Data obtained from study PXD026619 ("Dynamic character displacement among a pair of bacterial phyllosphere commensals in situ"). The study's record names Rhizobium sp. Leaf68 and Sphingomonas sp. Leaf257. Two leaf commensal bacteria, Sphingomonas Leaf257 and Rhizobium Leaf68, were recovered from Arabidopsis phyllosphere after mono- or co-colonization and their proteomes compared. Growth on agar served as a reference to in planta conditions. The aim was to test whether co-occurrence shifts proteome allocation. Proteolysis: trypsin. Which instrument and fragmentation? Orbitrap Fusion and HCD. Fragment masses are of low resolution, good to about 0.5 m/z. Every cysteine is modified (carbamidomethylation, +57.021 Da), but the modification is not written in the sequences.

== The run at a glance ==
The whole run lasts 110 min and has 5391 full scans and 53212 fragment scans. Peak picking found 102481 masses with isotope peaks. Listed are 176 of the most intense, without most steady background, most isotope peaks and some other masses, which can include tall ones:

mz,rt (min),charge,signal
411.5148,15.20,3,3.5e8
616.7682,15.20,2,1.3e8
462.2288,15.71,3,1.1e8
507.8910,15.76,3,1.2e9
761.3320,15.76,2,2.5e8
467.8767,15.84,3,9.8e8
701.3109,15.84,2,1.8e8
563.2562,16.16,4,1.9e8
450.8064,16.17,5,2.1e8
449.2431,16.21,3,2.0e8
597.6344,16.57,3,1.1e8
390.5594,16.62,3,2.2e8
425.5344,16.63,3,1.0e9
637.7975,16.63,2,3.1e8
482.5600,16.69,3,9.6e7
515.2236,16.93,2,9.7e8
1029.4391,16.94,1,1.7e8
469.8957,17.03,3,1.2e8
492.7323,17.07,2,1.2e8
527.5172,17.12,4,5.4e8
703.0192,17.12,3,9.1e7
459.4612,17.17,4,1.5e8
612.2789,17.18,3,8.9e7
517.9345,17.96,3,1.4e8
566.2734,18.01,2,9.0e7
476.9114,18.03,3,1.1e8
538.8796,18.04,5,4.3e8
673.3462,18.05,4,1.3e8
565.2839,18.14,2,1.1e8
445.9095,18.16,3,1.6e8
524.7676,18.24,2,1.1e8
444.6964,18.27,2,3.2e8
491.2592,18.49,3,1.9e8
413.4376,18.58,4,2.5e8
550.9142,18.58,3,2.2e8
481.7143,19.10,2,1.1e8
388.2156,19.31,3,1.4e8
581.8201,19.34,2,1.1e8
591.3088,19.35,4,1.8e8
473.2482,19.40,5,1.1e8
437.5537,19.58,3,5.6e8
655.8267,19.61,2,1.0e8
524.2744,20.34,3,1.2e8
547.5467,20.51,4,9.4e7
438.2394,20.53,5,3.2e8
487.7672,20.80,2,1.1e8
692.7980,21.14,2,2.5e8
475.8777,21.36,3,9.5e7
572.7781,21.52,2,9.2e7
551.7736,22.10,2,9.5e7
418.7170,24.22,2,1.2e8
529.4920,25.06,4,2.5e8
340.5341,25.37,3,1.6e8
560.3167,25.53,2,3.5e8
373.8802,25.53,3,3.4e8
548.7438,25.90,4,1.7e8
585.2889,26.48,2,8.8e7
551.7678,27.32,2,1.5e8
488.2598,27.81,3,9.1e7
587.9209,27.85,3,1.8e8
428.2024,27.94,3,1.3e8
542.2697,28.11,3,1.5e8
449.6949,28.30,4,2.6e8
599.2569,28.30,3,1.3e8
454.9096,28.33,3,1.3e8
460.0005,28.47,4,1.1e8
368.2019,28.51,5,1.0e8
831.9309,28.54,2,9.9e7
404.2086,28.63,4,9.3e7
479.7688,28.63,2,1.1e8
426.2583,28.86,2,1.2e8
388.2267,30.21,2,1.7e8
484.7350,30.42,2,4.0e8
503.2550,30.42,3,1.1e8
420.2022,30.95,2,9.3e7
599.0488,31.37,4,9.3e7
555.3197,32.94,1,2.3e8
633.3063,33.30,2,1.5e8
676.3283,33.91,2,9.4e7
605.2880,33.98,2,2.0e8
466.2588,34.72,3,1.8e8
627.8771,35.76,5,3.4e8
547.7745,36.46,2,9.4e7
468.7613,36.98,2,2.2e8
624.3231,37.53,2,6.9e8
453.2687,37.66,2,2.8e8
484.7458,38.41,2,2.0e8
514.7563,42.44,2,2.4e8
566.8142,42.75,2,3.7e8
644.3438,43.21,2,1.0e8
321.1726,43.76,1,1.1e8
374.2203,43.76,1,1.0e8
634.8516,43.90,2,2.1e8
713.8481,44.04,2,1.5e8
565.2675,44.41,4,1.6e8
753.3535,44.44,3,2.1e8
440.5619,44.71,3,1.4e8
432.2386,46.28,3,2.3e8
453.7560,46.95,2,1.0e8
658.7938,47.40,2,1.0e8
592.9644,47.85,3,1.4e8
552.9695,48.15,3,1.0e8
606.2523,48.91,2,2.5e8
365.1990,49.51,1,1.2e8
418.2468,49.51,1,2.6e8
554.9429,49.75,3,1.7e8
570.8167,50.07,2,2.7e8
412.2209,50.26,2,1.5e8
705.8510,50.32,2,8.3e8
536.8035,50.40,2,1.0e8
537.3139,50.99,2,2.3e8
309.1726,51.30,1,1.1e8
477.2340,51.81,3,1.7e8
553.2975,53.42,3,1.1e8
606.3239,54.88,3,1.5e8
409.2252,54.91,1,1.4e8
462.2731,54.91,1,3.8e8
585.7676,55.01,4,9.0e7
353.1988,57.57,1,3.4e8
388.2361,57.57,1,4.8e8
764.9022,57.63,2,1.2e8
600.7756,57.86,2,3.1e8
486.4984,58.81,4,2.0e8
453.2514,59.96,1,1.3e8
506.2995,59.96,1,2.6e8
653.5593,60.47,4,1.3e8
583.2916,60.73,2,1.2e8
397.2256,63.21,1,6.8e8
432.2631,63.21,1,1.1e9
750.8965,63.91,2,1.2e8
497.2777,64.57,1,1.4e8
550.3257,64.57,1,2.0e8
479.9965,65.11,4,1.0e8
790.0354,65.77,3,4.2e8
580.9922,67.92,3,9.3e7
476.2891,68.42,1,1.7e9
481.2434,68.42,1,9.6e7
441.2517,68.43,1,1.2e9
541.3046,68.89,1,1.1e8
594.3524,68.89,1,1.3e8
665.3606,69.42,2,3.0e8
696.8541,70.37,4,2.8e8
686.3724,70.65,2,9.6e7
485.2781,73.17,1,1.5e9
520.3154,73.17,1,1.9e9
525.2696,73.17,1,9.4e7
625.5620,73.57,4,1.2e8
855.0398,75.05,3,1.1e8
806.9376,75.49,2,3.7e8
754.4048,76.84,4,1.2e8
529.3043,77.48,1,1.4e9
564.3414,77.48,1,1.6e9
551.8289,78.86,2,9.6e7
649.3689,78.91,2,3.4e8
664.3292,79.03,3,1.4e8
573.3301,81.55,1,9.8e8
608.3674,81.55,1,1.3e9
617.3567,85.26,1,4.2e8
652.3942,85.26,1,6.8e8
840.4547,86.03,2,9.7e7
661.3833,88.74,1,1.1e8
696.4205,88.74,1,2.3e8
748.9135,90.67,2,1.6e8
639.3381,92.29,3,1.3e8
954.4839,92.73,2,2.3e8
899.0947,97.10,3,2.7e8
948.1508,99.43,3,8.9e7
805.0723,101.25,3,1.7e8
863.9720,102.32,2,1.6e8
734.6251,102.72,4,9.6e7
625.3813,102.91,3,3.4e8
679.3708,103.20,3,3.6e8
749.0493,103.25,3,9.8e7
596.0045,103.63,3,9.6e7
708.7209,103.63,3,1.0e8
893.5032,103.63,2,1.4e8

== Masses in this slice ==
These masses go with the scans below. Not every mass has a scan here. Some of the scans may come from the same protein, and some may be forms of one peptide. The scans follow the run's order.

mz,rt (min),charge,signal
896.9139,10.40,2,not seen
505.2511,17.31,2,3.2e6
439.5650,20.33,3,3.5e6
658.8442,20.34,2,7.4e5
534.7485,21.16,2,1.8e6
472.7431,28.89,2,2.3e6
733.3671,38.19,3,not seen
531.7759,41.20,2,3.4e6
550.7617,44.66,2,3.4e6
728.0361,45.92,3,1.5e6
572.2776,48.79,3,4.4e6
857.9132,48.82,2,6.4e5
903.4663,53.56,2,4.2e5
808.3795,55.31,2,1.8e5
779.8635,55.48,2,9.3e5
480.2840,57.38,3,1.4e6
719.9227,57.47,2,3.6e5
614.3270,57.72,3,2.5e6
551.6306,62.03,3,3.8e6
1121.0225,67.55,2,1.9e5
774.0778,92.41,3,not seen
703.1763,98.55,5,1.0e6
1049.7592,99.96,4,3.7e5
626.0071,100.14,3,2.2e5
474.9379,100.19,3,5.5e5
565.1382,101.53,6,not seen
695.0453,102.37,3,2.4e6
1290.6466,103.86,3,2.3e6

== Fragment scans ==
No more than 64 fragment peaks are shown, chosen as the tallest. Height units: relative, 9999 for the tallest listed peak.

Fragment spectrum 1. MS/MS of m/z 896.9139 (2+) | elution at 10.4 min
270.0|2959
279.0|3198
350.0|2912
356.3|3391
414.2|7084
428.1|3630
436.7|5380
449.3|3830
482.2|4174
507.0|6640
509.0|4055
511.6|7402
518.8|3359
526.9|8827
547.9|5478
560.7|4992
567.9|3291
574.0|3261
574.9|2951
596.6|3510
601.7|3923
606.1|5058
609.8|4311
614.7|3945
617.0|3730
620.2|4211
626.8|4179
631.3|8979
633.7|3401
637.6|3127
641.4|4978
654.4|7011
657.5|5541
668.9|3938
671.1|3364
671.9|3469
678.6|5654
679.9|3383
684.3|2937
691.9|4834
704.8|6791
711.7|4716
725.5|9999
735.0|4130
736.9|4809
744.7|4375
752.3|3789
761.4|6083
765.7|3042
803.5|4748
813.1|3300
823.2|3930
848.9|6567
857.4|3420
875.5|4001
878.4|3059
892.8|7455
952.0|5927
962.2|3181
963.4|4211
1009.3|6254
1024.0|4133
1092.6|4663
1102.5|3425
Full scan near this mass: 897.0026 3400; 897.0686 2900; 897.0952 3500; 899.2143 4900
First choice: no peptide assigned

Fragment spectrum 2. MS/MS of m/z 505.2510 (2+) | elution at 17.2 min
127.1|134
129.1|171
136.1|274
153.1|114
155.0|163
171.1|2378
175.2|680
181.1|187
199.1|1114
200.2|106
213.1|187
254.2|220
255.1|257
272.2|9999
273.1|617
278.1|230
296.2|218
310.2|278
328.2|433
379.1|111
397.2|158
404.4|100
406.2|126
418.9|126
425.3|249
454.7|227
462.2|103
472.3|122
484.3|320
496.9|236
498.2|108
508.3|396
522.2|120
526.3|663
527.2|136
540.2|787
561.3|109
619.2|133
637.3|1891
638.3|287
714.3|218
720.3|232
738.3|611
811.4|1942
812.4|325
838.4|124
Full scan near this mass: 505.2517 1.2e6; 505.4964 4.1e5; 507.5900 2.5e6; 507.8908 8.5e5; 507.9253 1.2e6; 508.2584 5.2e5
First choice: TPPTEPDPR
Confidence: very strong, 99%
Source protein: Uncharacterized protein (N4G62_05280, A0ABU5LND1, Sphingomonas sanguinis)
Fragment annotation: 171.1 a2, 175.2 y1, 199.1 b2, 254.2 y2-18, 255.1 y2-17, 272.2 y2, 278.1 b3-18, 296.2 b3, 397.2 b4, 454.7 y8^2, 484.3 y4, 508.3 b5-18, 526.3 b5, 527.2 b5 13C, 714.3 y6, 720.3 b7-18, 738.3 b7, 811.4 y7, 812.4 y7 13C

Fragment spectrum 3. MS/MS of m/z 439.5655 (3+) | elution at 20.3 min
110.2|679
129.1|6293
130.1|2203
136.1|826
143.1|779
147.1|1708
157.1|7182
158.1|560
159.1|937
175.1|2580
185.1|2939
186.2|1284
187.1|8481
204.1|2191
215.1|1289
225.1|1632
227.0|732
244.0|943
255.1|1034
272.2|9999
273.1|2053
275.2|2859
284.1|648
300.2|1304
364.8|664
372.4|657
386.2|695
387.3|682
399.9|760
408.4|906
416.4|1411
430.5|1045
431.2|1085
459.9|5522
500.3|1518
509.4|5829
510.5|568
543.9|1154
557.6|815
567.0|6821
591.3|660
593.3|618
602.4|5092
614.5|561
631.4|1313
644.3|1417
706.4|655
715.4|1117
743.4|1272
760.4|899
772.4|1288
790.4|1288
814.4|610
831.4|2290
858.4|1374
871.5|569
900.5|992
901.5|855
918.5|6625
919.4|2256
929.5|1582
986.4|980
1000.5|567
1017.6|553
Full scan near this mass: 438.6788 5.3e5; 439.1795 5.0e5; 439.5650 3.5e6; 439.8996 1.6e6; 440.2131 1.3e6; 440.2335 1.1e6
First choice: LADVSAERAEAGK
Confidence: very strong, 99%
Source protein: 3-hydroxybutyryl-CoA dehydrogenase (HKX05_11150, A0A7Y7QUR8, Sphingomonas sanguinis)
Fragment annotation: 129.1 y1-18, 147.1 y1, 157.1 a2, 185.1 b2, 187.1 y2-17, 204.1 y2, 272.2 a3, 275.2 y3, 300.2 b3, 386.2 y4-18, 416.4 y8^2, 459.9 y9^2, 500.3 y10-18^2, 509.4 y10^2, 567.0 y11^2, 593.3 y12-18^2, 602.4 y12^2, 631.4 y6, 743.4 y7-17, 760.4 y7, 831.4 y8, 900.5 y9-18, 918.5 y9, 919.4 y9 13C, 1000.5 y10-17, 1017.6 y10

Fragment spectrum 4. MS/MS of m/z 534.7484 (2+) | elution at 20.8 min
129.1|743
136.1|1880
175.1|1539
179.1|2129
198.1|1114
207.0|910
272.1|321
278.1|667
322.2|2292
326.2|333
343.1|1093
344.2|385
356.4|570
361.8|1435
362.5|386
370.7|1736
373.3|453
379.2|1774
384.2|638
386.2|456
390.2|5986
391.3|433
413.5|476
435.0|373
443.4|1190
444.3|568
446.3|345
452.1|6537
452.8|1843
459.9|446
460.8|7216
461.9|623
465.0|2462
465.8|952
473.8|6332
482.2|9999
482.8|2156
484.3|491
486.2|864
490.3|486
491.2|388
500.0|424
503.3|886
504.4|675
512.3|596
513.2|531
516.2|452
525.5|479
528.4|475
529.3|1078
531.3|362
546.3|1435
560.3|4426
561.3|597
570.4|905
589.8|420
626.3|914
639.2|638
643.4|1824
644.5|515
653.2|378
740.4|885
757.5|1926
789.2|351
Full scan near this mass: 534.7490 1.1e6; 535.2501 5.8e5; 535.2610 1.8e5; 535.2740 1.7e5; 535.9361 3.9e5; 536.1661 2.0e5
First choice: no confident match

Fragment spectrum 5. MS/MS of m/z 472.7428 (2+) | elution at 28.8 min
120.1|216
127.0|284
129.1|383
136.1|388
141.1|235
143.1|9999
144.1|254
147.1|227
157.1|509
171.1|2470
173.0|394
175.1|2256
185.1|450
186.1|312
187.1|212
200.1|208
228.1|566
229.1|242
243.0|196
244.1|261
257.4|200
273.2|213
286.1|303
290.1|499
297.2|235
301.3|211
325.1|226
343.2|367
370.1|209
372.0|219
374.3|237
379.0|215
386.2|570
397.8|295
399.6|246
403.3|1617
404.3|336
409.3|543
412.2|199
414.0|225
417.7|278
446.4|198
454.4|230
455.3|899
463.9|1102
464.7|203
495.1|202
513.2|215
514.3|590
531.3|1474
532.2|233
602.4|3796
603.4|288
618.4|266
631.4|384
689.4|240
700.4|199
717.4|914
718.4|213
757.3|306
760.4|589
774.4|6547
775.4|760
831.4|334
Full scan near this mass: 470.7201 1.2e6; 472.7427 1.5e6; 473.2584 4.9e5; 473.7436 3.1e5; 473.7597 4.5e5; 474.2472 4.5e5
First choice: IDGQAGLDR
Confidence: strong, 85%
Lower-ranked matches: another sequence or form - very weak, 15%
Fragment annotation: 157.1 y1-18, 175.1 y1, 286.1 b3, 290.1 y2, 403.3 y3, 404.3 y3 13C, 463.9 p-18^2, 513.2 y5-18, 531.3 y5, 532.2 y5 13C, 831.4 y8

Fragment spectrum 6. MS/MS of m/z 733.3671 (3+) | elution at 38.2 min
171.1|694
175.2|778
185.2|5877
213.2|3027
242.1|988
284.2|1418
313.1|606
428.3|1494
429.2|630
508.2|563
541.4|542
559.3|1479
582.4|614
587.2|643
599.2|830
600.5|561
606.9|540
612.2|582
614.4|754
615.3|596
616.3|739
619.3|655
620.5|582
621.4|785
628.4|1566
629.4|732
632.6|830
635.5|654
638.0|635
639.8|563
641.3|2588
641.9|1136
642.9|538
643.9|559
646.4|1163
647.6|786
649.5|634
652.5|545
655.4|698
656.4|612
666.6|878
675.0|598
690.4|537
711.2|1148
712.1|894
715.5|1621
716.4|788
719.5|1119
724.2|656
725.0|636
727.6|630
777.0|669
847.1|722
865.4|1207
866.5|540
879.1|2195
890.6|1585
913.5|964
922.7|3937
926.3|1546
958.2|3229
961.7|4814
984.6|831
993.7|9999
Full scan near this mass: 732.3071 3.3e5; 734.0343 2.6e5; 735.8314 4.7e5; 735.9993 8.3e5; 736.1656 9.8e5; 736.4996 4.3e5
First choice: VIAASGM[Oxidation]DRPSPSGPLSPSEAR
Confidence: very strong, 99%
Source protein: Alpha/beta hydrolase (N4G62_17995, A0ABU5LVG2, Sphingomonas sanguinis)
Fragment annotation: 175.2 y1, 185.2 a2, 213.2 b2, 284.2 b3, 559.3 y5, 628.4 b7-18 or y6-18, 641.3 y13^2, 646.4 b7 or y6, 719.5 y14^2, 879.1 y17^2, 913.5 y9, 922.7 y18^2, 958.2 y19^2, 984.6 y20-18^2, 993.7 y20^2

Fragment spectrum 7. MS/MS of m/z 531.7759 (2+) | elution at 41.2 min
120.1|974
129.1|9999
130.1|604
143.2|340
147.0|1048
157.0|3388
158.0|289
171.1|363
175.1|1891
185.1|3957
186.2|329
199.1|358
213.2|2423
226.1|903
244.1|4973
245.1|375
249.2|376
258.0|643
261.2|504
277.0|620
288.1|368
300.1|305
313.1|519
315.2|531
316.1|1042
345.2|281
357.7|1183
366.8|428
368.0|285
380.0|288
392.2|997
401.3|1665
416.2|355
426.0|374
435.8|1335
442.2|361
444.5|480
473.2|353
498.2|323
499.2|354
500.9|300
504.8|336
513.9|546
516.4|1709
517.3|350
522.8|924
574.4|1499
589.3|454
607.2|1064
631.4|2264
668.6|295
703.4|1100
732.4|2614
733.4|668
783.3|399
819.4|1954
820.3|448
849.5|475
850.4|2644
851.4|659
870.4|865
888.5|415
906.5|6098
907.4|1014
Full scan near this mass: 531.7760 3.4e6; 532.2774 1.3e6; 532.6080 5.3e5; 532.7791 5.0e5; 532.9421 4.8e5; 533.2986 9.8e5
First choice: VLFEGTGDPK
Confidence: strong, 95%
Source protein: 3-hydroxybutyryl-CoA dehydrogenase (HKX05_11150, A0A7Y7QUR8, Sphingomonas sanguinis)
Fragment annotation: 120.1 immonium F, 129.1 y1-18, 147.0 y1, 185.1 a2, 213.2 b2, 226.1 y2-18, 244.1 y2, 416.2 y4, 499.2 y5-18, 522.8 p-18^2, 574.4 y6, 703.4 y7, 819.4 b8, 820.3 b8 13C, 850.4 y8, 851.4 y8 13C, 888.5 a9

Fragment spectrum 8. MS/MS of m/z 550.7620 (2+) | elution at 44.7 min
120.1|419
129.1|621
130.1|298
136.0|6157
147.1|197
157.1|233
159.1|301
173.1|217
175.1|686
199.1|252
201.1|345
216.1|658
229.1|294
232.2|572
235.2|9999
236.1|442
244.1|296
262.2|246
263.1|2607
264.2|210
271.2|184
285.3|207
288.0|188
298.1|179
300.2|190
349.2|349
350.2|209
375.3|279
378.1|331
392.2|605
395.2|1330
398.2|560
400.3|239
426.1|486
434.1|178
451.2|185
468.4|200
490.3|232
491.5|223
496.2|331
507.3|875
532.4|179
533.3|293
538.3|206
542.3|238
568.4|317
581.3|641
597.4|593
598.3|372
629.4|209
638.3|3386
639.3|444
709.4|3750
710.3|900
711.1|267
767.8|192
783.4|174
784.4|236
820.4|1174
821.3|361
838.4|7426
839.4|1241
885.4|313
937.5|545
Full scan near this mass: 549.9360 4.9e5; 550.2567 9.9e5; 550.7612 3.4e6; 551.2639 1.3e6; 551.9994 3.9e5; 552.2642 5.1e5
First choice: YVEAGWYGR
Confidence: very strong, 99%
Source protein: 3-hydroxybutyryl-CoA dehydrogenase (HKX05_11150, A0A7Y7QUR8, Sphingomonas sanguinis)
Fragment annotation: 157.1 y1-18, 159.1 immonium W, 175.1 y1, 232.2 y2, 235.2 a2, 263.1 b2, 378.1 y3-17, 392.2 b3, 395.2 y3, 581.3 y4, 638.3 y5, 639.3 y5 13C, 709.4 y6, 710.3 y6 13C, 820.4 y7-18, 838.4 y7, 839.4 y7 13C, 937.5 y8

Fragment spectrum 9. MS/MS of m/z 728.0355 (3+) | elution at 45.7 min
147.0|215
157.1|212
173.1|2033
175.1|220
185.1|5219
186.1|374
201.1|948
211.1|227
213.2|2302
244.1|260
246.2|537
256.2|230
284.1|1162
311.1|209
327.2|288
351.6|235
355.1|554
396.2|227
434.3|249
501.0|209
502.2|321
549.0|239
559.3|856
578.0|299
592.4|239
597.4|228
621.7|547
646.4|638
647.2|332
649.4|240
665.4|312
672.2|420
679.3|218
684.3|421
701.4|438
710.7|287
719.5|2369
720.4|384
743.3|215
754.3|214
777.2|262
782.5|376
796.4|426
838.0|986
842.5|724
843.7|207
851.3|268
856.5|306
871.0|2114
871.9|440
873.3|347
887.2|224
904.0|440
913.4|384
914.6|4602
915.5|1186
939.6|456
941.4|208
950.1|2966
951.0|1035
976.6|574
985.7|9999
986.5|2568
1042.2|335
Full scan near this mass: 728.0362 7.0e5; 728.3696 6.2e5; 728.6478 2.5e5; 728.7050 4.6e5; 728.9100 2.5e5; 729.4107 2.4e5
Relative to scan 6, this peptide measures about 15.99 Da lighter. The peaks in common include that scan's b2, b3, y1, y5, y9 and y14^2. Moved by the same mass, divided by the ion's charge: scan 6's y17^2 to 871.0, y18^2 to 914.6, y19^2 to 950.1, y20^2 to 985.7.
First choice: VIAASGMDRPSPSGPLSPSEAR
Confidence: very strong, 99%
Source protein: Alpha/beta hydrolase (N4G62_17995, A0ABU5LVG2, Sphingomonas sanguinis)
Fragment annotation: 157.1 y1-18, 175.1 y1, 185.1 a2, 213.2 b2, 246.2 y2, 256.2 a3, 284.1 b3, 559.3 y5, 646.4 y6, 647.2 y6 13C, 719.5 y14^2, 842.5 y16^2, 856.5 y8, 871.0 y17^2, 913.4 y9, 914.6 y18^2, 950.1 y19^2, 985.7 y20^2

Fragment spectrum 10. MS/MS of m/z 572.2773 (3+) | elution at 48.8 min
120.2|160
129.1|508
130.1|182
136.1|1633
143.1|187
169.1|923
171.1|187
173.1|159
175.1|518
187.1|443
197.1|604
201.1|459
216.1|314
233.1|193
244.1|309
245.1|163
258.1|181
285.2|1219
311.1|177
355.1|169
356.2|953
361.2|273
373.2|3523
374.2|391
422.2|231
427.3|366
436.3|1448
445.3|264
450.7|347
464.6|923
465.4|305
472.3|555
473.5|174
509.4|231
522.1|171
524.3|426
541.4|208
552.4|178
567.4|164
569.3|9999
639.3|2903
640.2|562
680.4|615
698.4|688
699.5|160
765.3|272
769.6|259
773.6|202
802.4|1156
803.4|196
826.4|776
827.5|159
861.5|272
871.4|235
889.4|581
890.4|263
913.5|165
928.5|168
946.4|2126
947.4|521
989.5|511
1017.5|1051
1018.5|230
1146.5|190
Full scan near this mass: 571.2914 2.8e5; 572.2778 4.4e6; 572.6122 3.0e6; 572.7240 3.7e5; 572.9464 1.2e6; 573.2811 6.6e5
First choice: RGFYDYSGAEPVPTR
Confidence: very strong, 99%
Source protein: 3-hydroxybutyryl-CoA dehydrogenase (HKX05_11150, A0A7Y7QUR8, Sphingomonas sanguinis)
Fragment annotation: 129.1 a1, 136.1 immonium Y, 175.1 y1, 187.1 y3^2, 197.1 b2-17, 285.2 y5^2, 356.2 y3-17, 361.2 b3, 373.2 y3, 374.2 y3 13C, 436.3 b7-18^2, 445.3 b7^2, 464.6 b8-18^2, 472.3 y4, 509.4 b9^2, 524.3 b4, 569.3 y5, 639.3 b5, 640.2 b5 13C, 680.4 y6-18, 698.4 y6, 699.5 y6 13C, 802.4 b6, 803.4 b6 13C, 826.4 y8, 827.5 y8 13C, 871.4 b7-18, 889.4 b7, 890.4 b7 13C, 913.5 y9, 946.4 b8, 947.4 b8 13C, 1017.5 b9, 1018.5 b9 13C

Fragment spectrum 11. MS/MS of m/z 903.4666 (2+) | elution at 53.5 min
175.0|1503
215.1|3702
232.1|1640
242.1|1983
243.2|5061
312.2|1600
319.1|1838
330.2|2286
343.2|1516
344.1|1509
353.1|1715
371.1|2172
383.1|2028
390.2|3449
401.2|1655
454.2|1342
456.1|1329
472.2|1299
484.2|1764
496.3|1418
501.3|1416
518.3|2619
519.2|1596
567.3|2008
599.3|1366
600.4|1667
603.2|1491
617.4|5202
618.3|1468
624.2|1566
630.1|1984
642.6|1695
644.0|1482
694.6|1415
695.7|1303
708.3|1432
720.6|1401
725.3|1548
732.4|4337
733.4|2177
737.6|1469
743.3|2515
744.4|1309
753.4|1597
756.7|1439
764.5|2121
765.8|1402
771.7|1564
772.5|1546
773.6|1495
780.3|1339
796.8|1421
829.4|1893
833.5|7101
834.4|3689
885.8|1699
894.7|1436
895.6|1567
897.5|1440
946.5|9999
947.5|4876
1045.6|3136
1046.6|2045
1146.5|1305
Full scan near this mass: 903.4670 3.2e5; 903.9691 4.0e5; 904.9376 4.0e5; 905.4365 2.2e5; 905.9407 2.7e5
First choice: IESATTGTVLTDVQASGR
Confidence: very strong, 99%
Source protein: Translocation and assembly module TamB C-terminal domain-containing protein (SB4_02195, A0A147J2H7, Sphingomonas sanguinis)
Fragment annotation: 175.0 y1, 215.1 a2, 232.1 y2, 243.2 b2, 312.2 b3-18, 319.1 y3, 330.2 b3, 390.2 y4, 401.2 b4, 484.2 b5-18, 501.3 y5-17, 518.3 y5, 603.2 b6, 617.4 y6, 618.3 y6 13C, 732.4 y7, 743.3 b8-18, 744.4 b8-18 13C, 833.5 y8, 834.4 y8 13C, 894.7 p-18^2, 946.5 y9, 947.5 y9 13C, 1045.6 y10, 1046.6 y10 13C, 1146.5 y11

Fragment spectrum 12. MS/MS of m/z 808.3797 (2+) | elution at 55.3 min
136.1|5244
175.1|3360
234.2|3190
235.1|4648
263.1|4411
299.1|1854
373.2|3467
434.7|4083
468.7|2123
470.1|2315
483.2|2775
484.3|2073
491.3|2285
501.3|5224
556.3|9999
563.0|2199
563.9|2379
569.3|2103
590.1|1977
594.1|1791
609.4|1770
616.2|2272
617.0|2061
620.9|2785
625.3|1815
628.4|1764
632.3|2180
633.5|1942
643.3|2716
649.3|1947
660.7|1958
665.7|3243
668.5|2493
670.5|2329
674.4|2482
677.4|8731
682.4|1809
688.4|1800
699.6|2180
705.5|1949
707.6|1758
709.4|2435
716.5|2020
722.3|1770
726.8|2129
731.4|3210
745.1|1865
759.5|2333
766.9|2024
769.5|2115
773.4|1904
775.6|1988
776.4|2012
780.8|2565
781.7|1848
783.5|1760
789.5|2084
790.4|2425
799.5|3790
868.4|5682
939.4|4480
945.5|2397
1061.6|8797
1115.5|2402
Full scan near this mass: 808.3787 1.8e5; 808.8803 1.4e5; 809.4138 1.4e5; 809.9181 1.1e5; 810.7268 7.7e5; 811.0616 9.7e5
First choice: YVLDWAHDDQPTR
Confidence: very strong, 99%
Source protein: Chitooligosaccharide deacetylase (SB4_17295, A0A147IKI2, Sphingomonas sanguinis)
Fragment annotation: 175.1 y1, 235.1 a2, 263.1 b2, 373.2 y3, 434.7 y7^2, 491.3 b4, 501.3 y4, 616.2 y5, 620.9 y10^2, 649.3 a5, 677.4 b5 or y11^2, 726.8 y12^2, 731.4 y6, 799.5 p-18^2, 868.4 y7, 939.4 y8, 1115.5 b9

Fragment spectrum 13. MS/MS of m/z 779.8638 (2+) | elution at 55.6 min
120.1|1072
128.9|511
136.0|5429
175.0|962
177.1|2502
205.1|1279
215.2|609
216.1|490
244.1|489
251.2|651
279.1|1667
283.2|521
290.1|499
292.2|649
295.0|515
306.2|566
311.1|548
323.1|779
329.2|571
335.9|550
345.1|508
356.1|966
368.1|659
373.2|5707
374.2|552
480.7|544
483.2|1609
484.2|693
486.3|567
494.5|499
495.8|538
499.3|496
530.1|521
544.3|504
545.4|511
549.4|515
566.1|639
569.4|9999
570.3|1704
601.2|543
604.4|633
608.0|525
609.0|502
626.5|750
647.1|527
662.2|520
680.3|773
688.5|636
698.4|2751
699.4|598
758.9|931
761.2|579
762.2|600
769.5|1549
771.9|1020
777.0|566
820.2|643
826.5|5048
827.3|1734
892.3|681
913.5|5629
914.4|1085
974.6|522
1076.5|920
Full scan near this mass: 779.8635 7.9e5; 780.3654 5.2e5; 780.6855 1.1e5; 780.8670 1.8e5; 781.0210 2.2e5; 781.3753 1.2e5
Against scan 10, this peptide measures about 156.10 Da lighter. The peaks in common include that scan's y1, y3, y5, y6, y8 and y9. Moved by the same mass: scan 10's b3 to 205.1 (b2 here), b4 to 368.1 (b3 here), b5 to 483.2 (b4 here).
First choice: GFYDYSGAEPVPTR
Confidence: very strong, 99%
Source protein: 3-hydroxybutyryl-CoA dehydrogenase (HKX05_11150, A0A7Y7QUR8, Sphingomonas sanguinis)
Fragment annotation: 120.1 immonium F, 136.0 immonium Y, 175.0 y1, 177.1 a2, 205.1 b2, 368.1 b3, 373.2 y3, 374.2 y3 13C, 483.2 b4, 484.2 b4 13C, 569.4 y5, 570.3 y5 13C, 680.3 y6-18, 698.4 y6, 699.4 y6 13C, 769.5 y7, 826.5 y8, 827.3 y8 13C, 913.5 y9, 914.4 y9 13C, 1076.5 y10

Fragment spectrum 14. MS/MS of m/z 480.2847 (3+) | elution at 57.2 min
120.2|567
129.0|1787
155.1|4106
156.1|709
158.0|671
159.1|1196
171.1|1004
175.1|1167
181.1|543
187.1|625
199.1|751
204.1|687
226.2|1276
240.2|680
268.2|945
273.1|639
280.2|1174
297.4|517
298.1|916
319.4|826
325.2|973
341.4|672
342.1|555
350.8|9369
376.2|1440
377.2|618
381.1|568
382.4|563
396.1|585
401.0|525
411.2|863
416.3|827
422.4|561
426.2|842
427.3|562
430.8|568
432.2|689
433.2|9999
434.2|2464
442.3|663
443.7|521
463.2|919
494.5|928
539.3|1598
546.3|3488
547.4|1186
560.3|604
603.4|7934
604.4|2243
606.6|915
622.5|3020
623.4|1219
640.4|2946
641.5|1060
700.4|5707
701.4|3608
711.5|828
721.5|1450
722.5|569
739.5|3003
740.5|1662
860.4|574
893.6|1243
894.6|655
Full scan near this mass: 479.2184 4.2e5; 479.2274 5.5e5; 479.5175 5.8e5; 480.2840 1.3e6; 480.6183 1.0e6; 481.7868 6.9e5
First choice: KPTVLTVPGLGGSGR
Confidence: very strong, 99%
Source protein: Alpha/beta hydrolase (N4G62_17995, A0ABU5LVG2, Sphingomonas sanguinis)
Fragment annotation: 175.1 y1, 226.2 b2, 350.8 y8^2, 376.2 y4, 416.3 y5-17, 426.2 b4, 433.2 y5, 434.2 y5 13C, 539.3 b5, 546.3 y6, 547.4 y6 13C, 603.4 y7, 622.5 b6-18, 640.4 b6, 641.5 b6 13C, 700.4 y8, 721.5 b7-18, 722.5 b7-18 13C, 739.5 b7, 740.5 b7 13C, 893.6 b9, 894.6 b9 13C

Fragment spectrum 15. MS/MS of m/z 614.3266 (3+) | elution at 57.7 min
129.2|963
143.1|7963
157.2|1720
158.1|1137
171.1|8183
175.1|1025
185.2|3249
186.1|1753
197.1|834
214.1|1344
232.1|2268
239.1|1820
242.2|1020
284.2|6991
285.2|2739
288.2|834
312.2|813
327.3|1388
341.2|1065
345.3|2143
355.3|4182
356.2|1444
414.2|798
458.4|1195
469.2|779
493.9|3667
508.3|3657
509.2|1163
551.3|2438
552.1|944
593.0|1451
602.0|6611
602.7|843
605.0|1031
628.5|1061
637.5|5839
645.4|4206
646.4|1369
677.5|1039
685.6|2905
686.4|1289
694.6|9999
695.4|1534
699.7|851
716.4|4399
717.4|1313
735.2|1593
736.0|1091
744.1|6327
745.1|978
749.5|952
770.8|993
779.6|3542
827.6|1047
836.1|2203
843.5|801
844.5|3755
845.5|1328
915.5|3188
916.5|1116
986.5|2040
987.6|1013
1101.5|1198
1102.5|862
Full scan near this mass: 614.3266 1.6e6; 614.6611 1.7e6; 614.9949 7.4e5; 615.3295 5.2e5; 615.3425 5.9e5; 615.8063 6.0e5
First choice: AVLAVNATDAAQAHYLGR
Confidence: very strong, 99%
Source protein: Alpha/beta hydrolase (N4G62_17995, A0ABU5LVG2, Sphingomonas sanguinis)
Fragment annotation: 143.1 a2, 157.2 y1-18, 171.1 b2, 175.1 y1, 214.1 y2-18, 232.1 y2, 284.2 b3, 327.3 a4 or y3-18, 345.3 y3, 355.3 b4, 356.2 b4 13C, 458.4 y8^2, 493.9 y9^2, 508.3 y4, 509.2 y4 13C, 551.3 y10^2 or b6-17, 602.0 y11^2, 637.5 y12^2, 645.4 y5, 646.4 y5 13C, 694.6 y13^2, 716.4 y6, 717.4 y6 13C, 744.1 y14^2, 779.6 y15^2, 836.1 y16^2, 844.5 y7, 845.5 y7 13C, 915.5 y8, 916.5 y8 13C, 986.5 y9, 987.6 y9 13C, 1101.5 y10, 1102.5 y10 13C

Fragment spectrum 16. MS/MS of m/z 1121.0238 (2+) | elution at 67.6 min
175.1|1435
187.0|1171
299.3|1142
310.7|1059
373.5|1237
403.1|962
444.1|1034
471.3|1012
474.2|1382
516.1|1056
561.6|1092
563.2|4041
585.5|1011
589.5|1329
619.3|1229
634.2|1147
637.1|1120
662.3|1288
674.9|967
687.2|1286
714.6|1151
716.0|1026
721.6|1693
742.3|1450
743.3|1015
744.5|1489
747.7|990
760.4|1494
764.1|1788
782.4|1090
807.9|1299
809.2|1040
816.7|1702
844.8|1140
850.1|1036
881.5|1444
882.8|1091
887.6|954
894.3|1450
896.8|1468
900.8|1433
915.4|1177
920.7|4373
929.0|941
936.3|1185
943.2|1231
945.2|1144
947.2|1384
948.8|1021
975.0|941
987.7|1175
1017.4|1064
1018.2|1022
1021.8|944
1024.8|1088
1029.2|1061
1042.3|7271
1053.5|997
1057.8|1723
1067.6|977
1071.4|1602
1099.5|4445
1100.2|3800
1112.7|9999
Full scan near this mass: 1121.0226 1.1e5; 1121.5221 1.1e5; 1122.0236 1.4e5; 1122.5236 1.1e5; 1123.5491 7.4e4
First choice: unidentified

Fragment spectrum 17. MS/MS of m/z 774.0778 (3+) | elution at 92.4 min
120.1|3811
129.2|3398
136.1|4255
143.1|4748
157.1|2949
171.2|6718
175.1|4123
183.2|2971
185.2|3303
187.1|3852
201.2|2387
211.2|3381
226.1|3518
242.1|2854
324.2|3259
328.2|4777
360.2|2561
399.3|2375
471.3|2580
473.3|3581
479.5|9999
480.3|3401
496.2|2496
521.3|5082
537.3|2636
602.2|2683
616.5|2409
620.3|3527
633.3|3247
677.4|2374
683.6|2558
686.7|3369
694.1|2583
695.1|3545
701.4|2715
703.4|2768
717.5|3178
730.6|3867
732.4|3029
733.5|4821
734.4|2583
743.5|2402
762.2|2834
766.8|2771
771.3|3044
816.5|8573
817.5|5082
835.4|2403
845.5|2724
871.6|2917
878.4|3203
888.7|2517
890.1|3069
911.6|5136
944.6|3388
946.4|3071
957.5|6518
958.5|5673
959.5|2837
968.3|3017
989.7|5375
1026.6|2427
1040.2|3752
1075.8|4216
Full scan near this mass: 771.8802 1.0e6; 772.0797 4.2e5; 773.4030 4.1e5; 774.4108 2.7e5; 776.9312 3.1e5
First choice: GLATSDETVAKVEAFAQELGKR
Confidence: very strong, 98%
Source protein: a variant or close relative of 3-hydroxybutyryl-CoA dehydrogenase (HKX05_11150, A0A7Y7QUR8, Sphingomonas sanguinis)
Fragment annotation: 120.1 immonium F, 143.1 a2, 157.1 y1-18, 171.2 b2, 175.1 y1, 242.1 b3, 360.2 y3, 473.3 y4, 537.3 b11^2, 602.2 y5, 694.1 y19^3, 730.6 y6, 888.7 y16^2, 946.4 y17^2, 989.7 y18^2, 1040.2 y19^2, 1075.8 y20^2

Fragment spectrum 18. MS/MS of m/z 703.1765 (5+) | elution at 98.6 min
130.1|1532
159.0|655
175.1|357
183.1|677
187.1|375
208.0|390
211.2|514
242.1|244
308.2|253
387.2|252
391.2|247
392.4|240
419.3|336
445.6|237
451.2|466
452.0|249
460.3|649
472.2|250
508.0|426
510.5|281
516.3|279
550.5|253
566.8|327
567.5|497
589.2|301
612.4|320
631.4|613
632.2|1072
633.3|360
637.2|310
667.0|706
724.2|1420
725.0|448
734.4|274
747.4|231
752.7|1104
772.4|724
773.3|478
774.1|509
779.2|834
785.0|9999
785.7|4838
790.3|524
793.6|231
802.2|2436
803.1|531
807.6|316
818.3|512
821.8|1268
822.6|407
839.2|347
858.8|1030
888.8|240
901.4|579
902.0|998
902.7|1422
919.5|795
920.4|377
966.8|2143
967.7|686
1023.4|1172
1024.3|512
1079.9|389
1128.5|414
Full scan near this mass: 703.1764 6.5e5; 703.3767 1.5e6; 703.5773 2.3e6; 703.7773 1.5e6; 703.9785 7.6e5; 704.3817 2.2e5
First choice: none found

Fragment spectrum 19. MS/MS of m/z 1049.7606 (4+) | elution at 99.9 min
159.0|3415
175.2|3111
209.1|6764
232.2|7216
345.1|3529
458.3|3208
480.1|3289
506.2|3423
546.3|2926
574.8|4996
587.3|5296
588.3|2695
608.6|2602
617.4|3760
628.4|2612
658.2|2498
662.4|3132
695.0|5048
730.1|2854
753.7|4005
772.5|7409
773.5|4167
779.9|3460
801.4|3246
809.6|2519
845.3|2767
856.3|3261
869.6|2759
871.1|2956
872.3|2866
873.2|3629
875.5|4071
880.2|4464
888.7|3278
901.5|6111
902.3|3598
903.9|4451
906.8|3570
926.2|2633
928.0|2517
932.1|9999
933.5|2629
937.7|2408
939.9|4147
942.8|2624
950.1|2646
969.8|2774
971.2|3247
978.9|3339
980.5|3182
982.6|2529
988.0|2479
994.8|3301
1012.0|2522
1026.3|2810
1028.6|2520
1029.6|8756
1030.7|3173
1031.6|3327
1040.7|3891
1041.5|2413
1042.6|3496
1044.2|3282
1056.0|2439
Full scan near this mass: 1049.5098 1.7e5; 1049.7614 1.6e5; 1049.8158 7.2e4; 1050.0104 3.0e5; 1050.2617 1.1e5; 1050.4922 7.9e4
First choice: AHSLAVDWGSHFVDAGHQGHINAASGLGWWQEGQELLGR with an M+2 precursor
Confidence: very strong, 98%
Source protein: Alpha/beta hydrolase (N4G62_17995, A0ABU5LVG2, Sphingomonas sanguinis)
Fragment annotation: 159.0 immonium W, 175.2 y1, 209.1 b2, 232.2 y2, 345.1 y3, 458.3 y4, 587.3 y5, 588.3 y5 13C, 608.6 y10^2, 730.1 y12^2, 772.5 y7, 773.5 y7 13C, 901.5 y8, 902.3 y8 13C, 932.1 b28^3, 1012.0 y28^3, 1029.6 y9, 1030.7 y9 13C, 1056.0 b20^2 or b30^3

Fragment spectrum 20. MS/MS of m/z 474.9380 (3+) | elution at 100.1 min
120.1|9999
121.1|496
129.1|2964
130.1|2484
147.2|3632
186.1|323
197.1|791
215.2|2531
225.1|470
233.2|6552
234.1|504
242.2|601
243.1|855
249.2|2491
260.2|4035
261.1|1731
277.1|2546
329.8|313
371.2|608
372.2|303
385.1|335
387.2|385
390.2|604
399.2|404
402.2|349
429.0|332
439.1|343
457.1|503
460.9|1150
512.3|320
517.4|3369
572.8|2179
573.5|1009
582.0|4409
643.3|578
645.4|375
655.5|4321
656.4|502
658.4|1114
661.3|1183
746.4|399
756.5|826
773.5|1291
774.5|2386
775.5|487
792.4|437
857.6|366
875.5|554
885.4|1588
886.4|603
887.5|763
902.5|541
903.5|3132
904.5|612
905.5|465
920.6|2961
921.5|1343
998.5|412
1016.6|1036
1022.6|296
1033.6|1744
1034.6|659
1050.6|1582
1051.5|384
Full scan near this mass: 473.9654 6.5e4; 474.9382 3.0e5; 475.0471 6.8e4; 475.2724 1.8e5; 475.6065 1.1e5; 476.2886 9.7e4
First choice: LFELFDRLELK
Confidence: very strong, 99%
Source protein: Chitooligosaccharide deacetylase (SB4_17295, A0A147IKI2, Sphingomonas sanguinis)
Fragment annotation: 120.1 immonium F, 129.1 y1-18, 147.2 y1, 233.2 a2, 242.2 y2-18, 243.1 b2-18 or y2-17, 260.2 y2, 329.8 y5^2, 371.2 y3-18, 387.2 y6^2, 390.2 b3, 460.9 y7^2, 517.4 y8^2, 572.8 y9-18^2, 573.5 b9-18^2 or y9-17^2, 582.0 y9^2, 655.5 y10^2, 658.4 y5, 756.5 y6-17, 773.5 y6, 902.5 y7-18, 903.5 b7-18 or y7-17, 920.6 y7, 1016.6 y8-17 or b8-18, 1033.6 y8

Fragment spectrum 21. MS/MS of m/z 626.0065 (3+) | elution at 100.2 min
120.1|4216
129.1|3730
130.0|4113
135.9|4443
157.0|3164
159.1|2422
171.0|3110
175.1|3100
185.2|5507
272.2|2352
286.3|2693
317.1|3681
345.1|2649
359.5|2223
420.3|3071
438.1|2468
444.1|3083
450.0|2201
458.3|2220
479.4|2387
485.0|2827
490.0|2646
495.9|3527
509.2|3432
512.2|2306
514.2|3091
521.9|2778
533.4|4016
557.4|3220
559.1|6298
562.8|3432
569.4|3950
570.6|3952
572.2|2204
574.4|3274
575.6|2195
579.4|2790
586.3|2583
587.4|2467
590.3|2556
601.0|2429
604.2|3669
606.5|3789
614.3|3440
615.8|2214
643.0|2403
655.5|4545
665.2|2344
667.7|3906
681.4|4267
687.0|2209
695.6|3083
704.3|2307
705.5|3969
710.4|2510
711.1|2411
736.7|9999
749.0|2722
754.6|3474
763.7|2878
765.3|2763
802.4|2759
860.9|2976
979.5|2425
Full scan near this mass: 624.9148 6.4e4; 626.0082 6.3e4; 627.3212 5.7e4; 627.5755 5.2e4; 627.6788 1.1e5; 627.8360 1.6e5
First choice: no peptide assigned

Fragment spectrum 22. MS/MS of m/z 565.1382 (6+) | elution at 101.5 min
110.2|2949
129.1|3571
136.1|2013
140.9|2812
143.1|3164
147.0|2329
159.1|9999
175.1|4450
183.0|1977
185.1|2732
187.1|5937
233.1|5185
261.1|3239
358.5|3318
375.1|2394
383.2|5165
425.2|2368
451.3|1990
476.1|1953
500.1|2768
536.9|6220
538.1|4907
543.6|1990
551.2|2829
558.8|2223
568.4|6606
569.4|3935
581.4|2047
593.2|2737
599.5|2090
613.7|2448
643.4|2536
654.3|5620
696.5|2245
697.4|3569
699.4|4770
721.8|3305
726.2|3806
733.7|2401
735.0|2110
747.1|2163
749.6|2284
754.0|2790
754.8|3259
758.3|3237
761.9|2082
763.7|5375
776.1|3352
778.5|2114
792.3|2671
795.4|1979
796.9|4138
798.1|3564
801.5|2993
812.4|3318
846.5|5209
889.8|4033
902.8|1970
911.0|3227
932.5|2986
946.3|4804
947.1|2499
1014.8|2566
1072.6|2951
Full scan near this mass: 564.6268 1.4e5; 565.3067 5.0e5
First choice: DAVAQLLSEADRRPSVLGIALHPYIMGQAHR with an M+1 precursor
Confidence: strong, 90%
Lower-ranked matches: DAVAQ[Deamidated]LLSEADRRPSVLGIALHPYIMGQAHR - very weak, 10%
Source protein: Chitooligosaccharide deacetylase (SB4_17295, A0A147IKI2, Sphingomonas sanguinis)
Fragment annotation for the leading candidate: 110.2 immonium H, 136.1 immonium Y, 159.1 a2, 175.1 y1, 187.1 b2, 383.2 y3, 536.9 y9^2, 568.4 y5, 654.3 y18^3, 697.4 y12^2, 699.4 y6, 726.2 b21^3, 754.0 y13^2, 758.3 y20^3, 761.9 b14^2, 795.4 y7-17, 812.4 y7, 932.5 y17^2, 1072.6 y9

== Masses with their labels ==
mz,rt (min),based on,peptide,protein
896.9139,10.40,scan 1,unknown,-
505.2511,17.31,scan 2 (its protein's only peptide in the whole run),TPPTEPDPR,Uncharacterized protein (A0ABU5LND1) (rests on one peptide)
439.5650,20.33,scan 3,LADVSAERAEAGK,3-hydroxybutyryl-CoA dehydrogenase (A0A7Y7QUR8)
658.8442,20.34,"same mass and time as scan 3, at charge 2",LADVSAERAEAGK,3-hydroxybutyryl-CoA dehydrogenase (A0A7Y7QUR8)
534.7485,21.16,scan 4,unknown,-
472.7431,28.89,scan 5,IDGQAGLDR,-
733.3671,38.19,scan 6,VIAASGM[Oxidation]DRPSPSGPLSPSEAR,Alpha/beta hydrolase (A0ABU5LVG2)
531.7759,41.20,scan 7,VLFEGTGDPK,3-hydroxybutyryl-CoA dehydrogenase (A0A7Y7QUR8)
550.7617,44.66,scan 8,YVEAGWYGR,3-hydroxybutyryl-CoA dehydrogenase (A0A7Y7QUR8)
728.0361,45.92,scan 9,VIAASGMDRPSPSGPLSPSEAR,Alpha/beta hydrolase (A0ABU5LVG2)
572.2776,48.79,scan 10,RGFYDYSGAEPVPTR,3-hydroxybutyryl-CoA dehydrogenase (A0A7Y7QUR8)
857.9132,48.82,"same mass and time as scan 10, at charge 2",RGFYDYSGAEPVPTR,3-hydroxybutyryl-CoA dehydrogenase (A0A7Y7QUR8)
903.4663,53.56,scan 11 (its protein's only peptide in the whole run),IESATTGTVLTDVQASGR,Translocation and assembly module TamB C-terminal domain-containing protein (A0A147J2H7) (rests on one peptide)
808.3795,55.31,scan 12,YVLDWAHDDQPTR,Chitooligosaccharide deacetylase (A0A147IKI2)
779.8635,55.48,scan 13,GFYDYSGAEPVPTR,3-hydroxybutyryl-CoA dehydrogenase (A0A7Y7QUR8)
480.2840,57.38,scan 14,KPTVLTVPGLGGSGR,Alpha/beta hydrolase (A0ABU5LVG2)
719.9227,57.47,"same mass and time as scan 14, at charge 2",KPTVLTVPGLGGSGR,Alpha/beta hydrolase (A0ABU5LVG2)
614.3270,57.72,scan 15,AVLAVNATDAAQAHYLGR,Alpha/beta hydrolase (A0ABU5LVG2)
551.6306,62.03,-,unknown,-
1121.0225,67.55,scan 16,unknown,-
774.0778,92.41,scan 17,GLATSDETVAKVEAFAQELGKR,a variant or close relative of 3-hydroxybutyryl-CoA dehydrogenase (A0A7Y7QUR8)
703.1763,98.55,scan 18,unknown,-
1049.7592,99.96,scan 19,AHSLAVDWGSHFVDAGHQGHINAASGLGWWQEGQELLGR with an M+2 precursor,Alpha/beta hydrolase (A0ABU5LVG2)
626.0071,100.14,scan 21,unknown,-
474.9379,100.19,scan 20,LFELFDRLELK,Chitooligosaccharide deacetylase (A0A147IKI2)
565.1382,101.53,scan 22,DAVAQLLSEADRRPSVLGIALHPYIMGQAHR with an M+1 precursor,Chitooligosaccharide deacetylase (A0A147IKI2)
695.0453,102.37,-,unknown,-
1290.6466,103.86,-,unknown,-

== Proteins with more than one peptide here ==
- Scans 3, 7, 8, 10, 13 and 17: 6 peptides of 3-hydroxybutyryl-CoA dehydrogenase (HKX05_11150, A0A7Y7QUR8, Sphingomonas sanguinis) or of its close relatives.
- Scans 6, 9, 14, 15 and 19: 4 peptides of Alpha/beta hydrolase (N4G62_17995, A0ABU5LVG2, Sphingomonas sanguinis). These scans cover residues 11-25 and 148-226 of its 226 residues.
- Scans 12, 20 and 22: 3 peptides of Chitooligosaccharide deacetylase (SB4_17295, A0A147IKI2, Sphingomonas sanguinis). These scans cover residues 75-85, 174-186 and 225-255 of its 293 residues.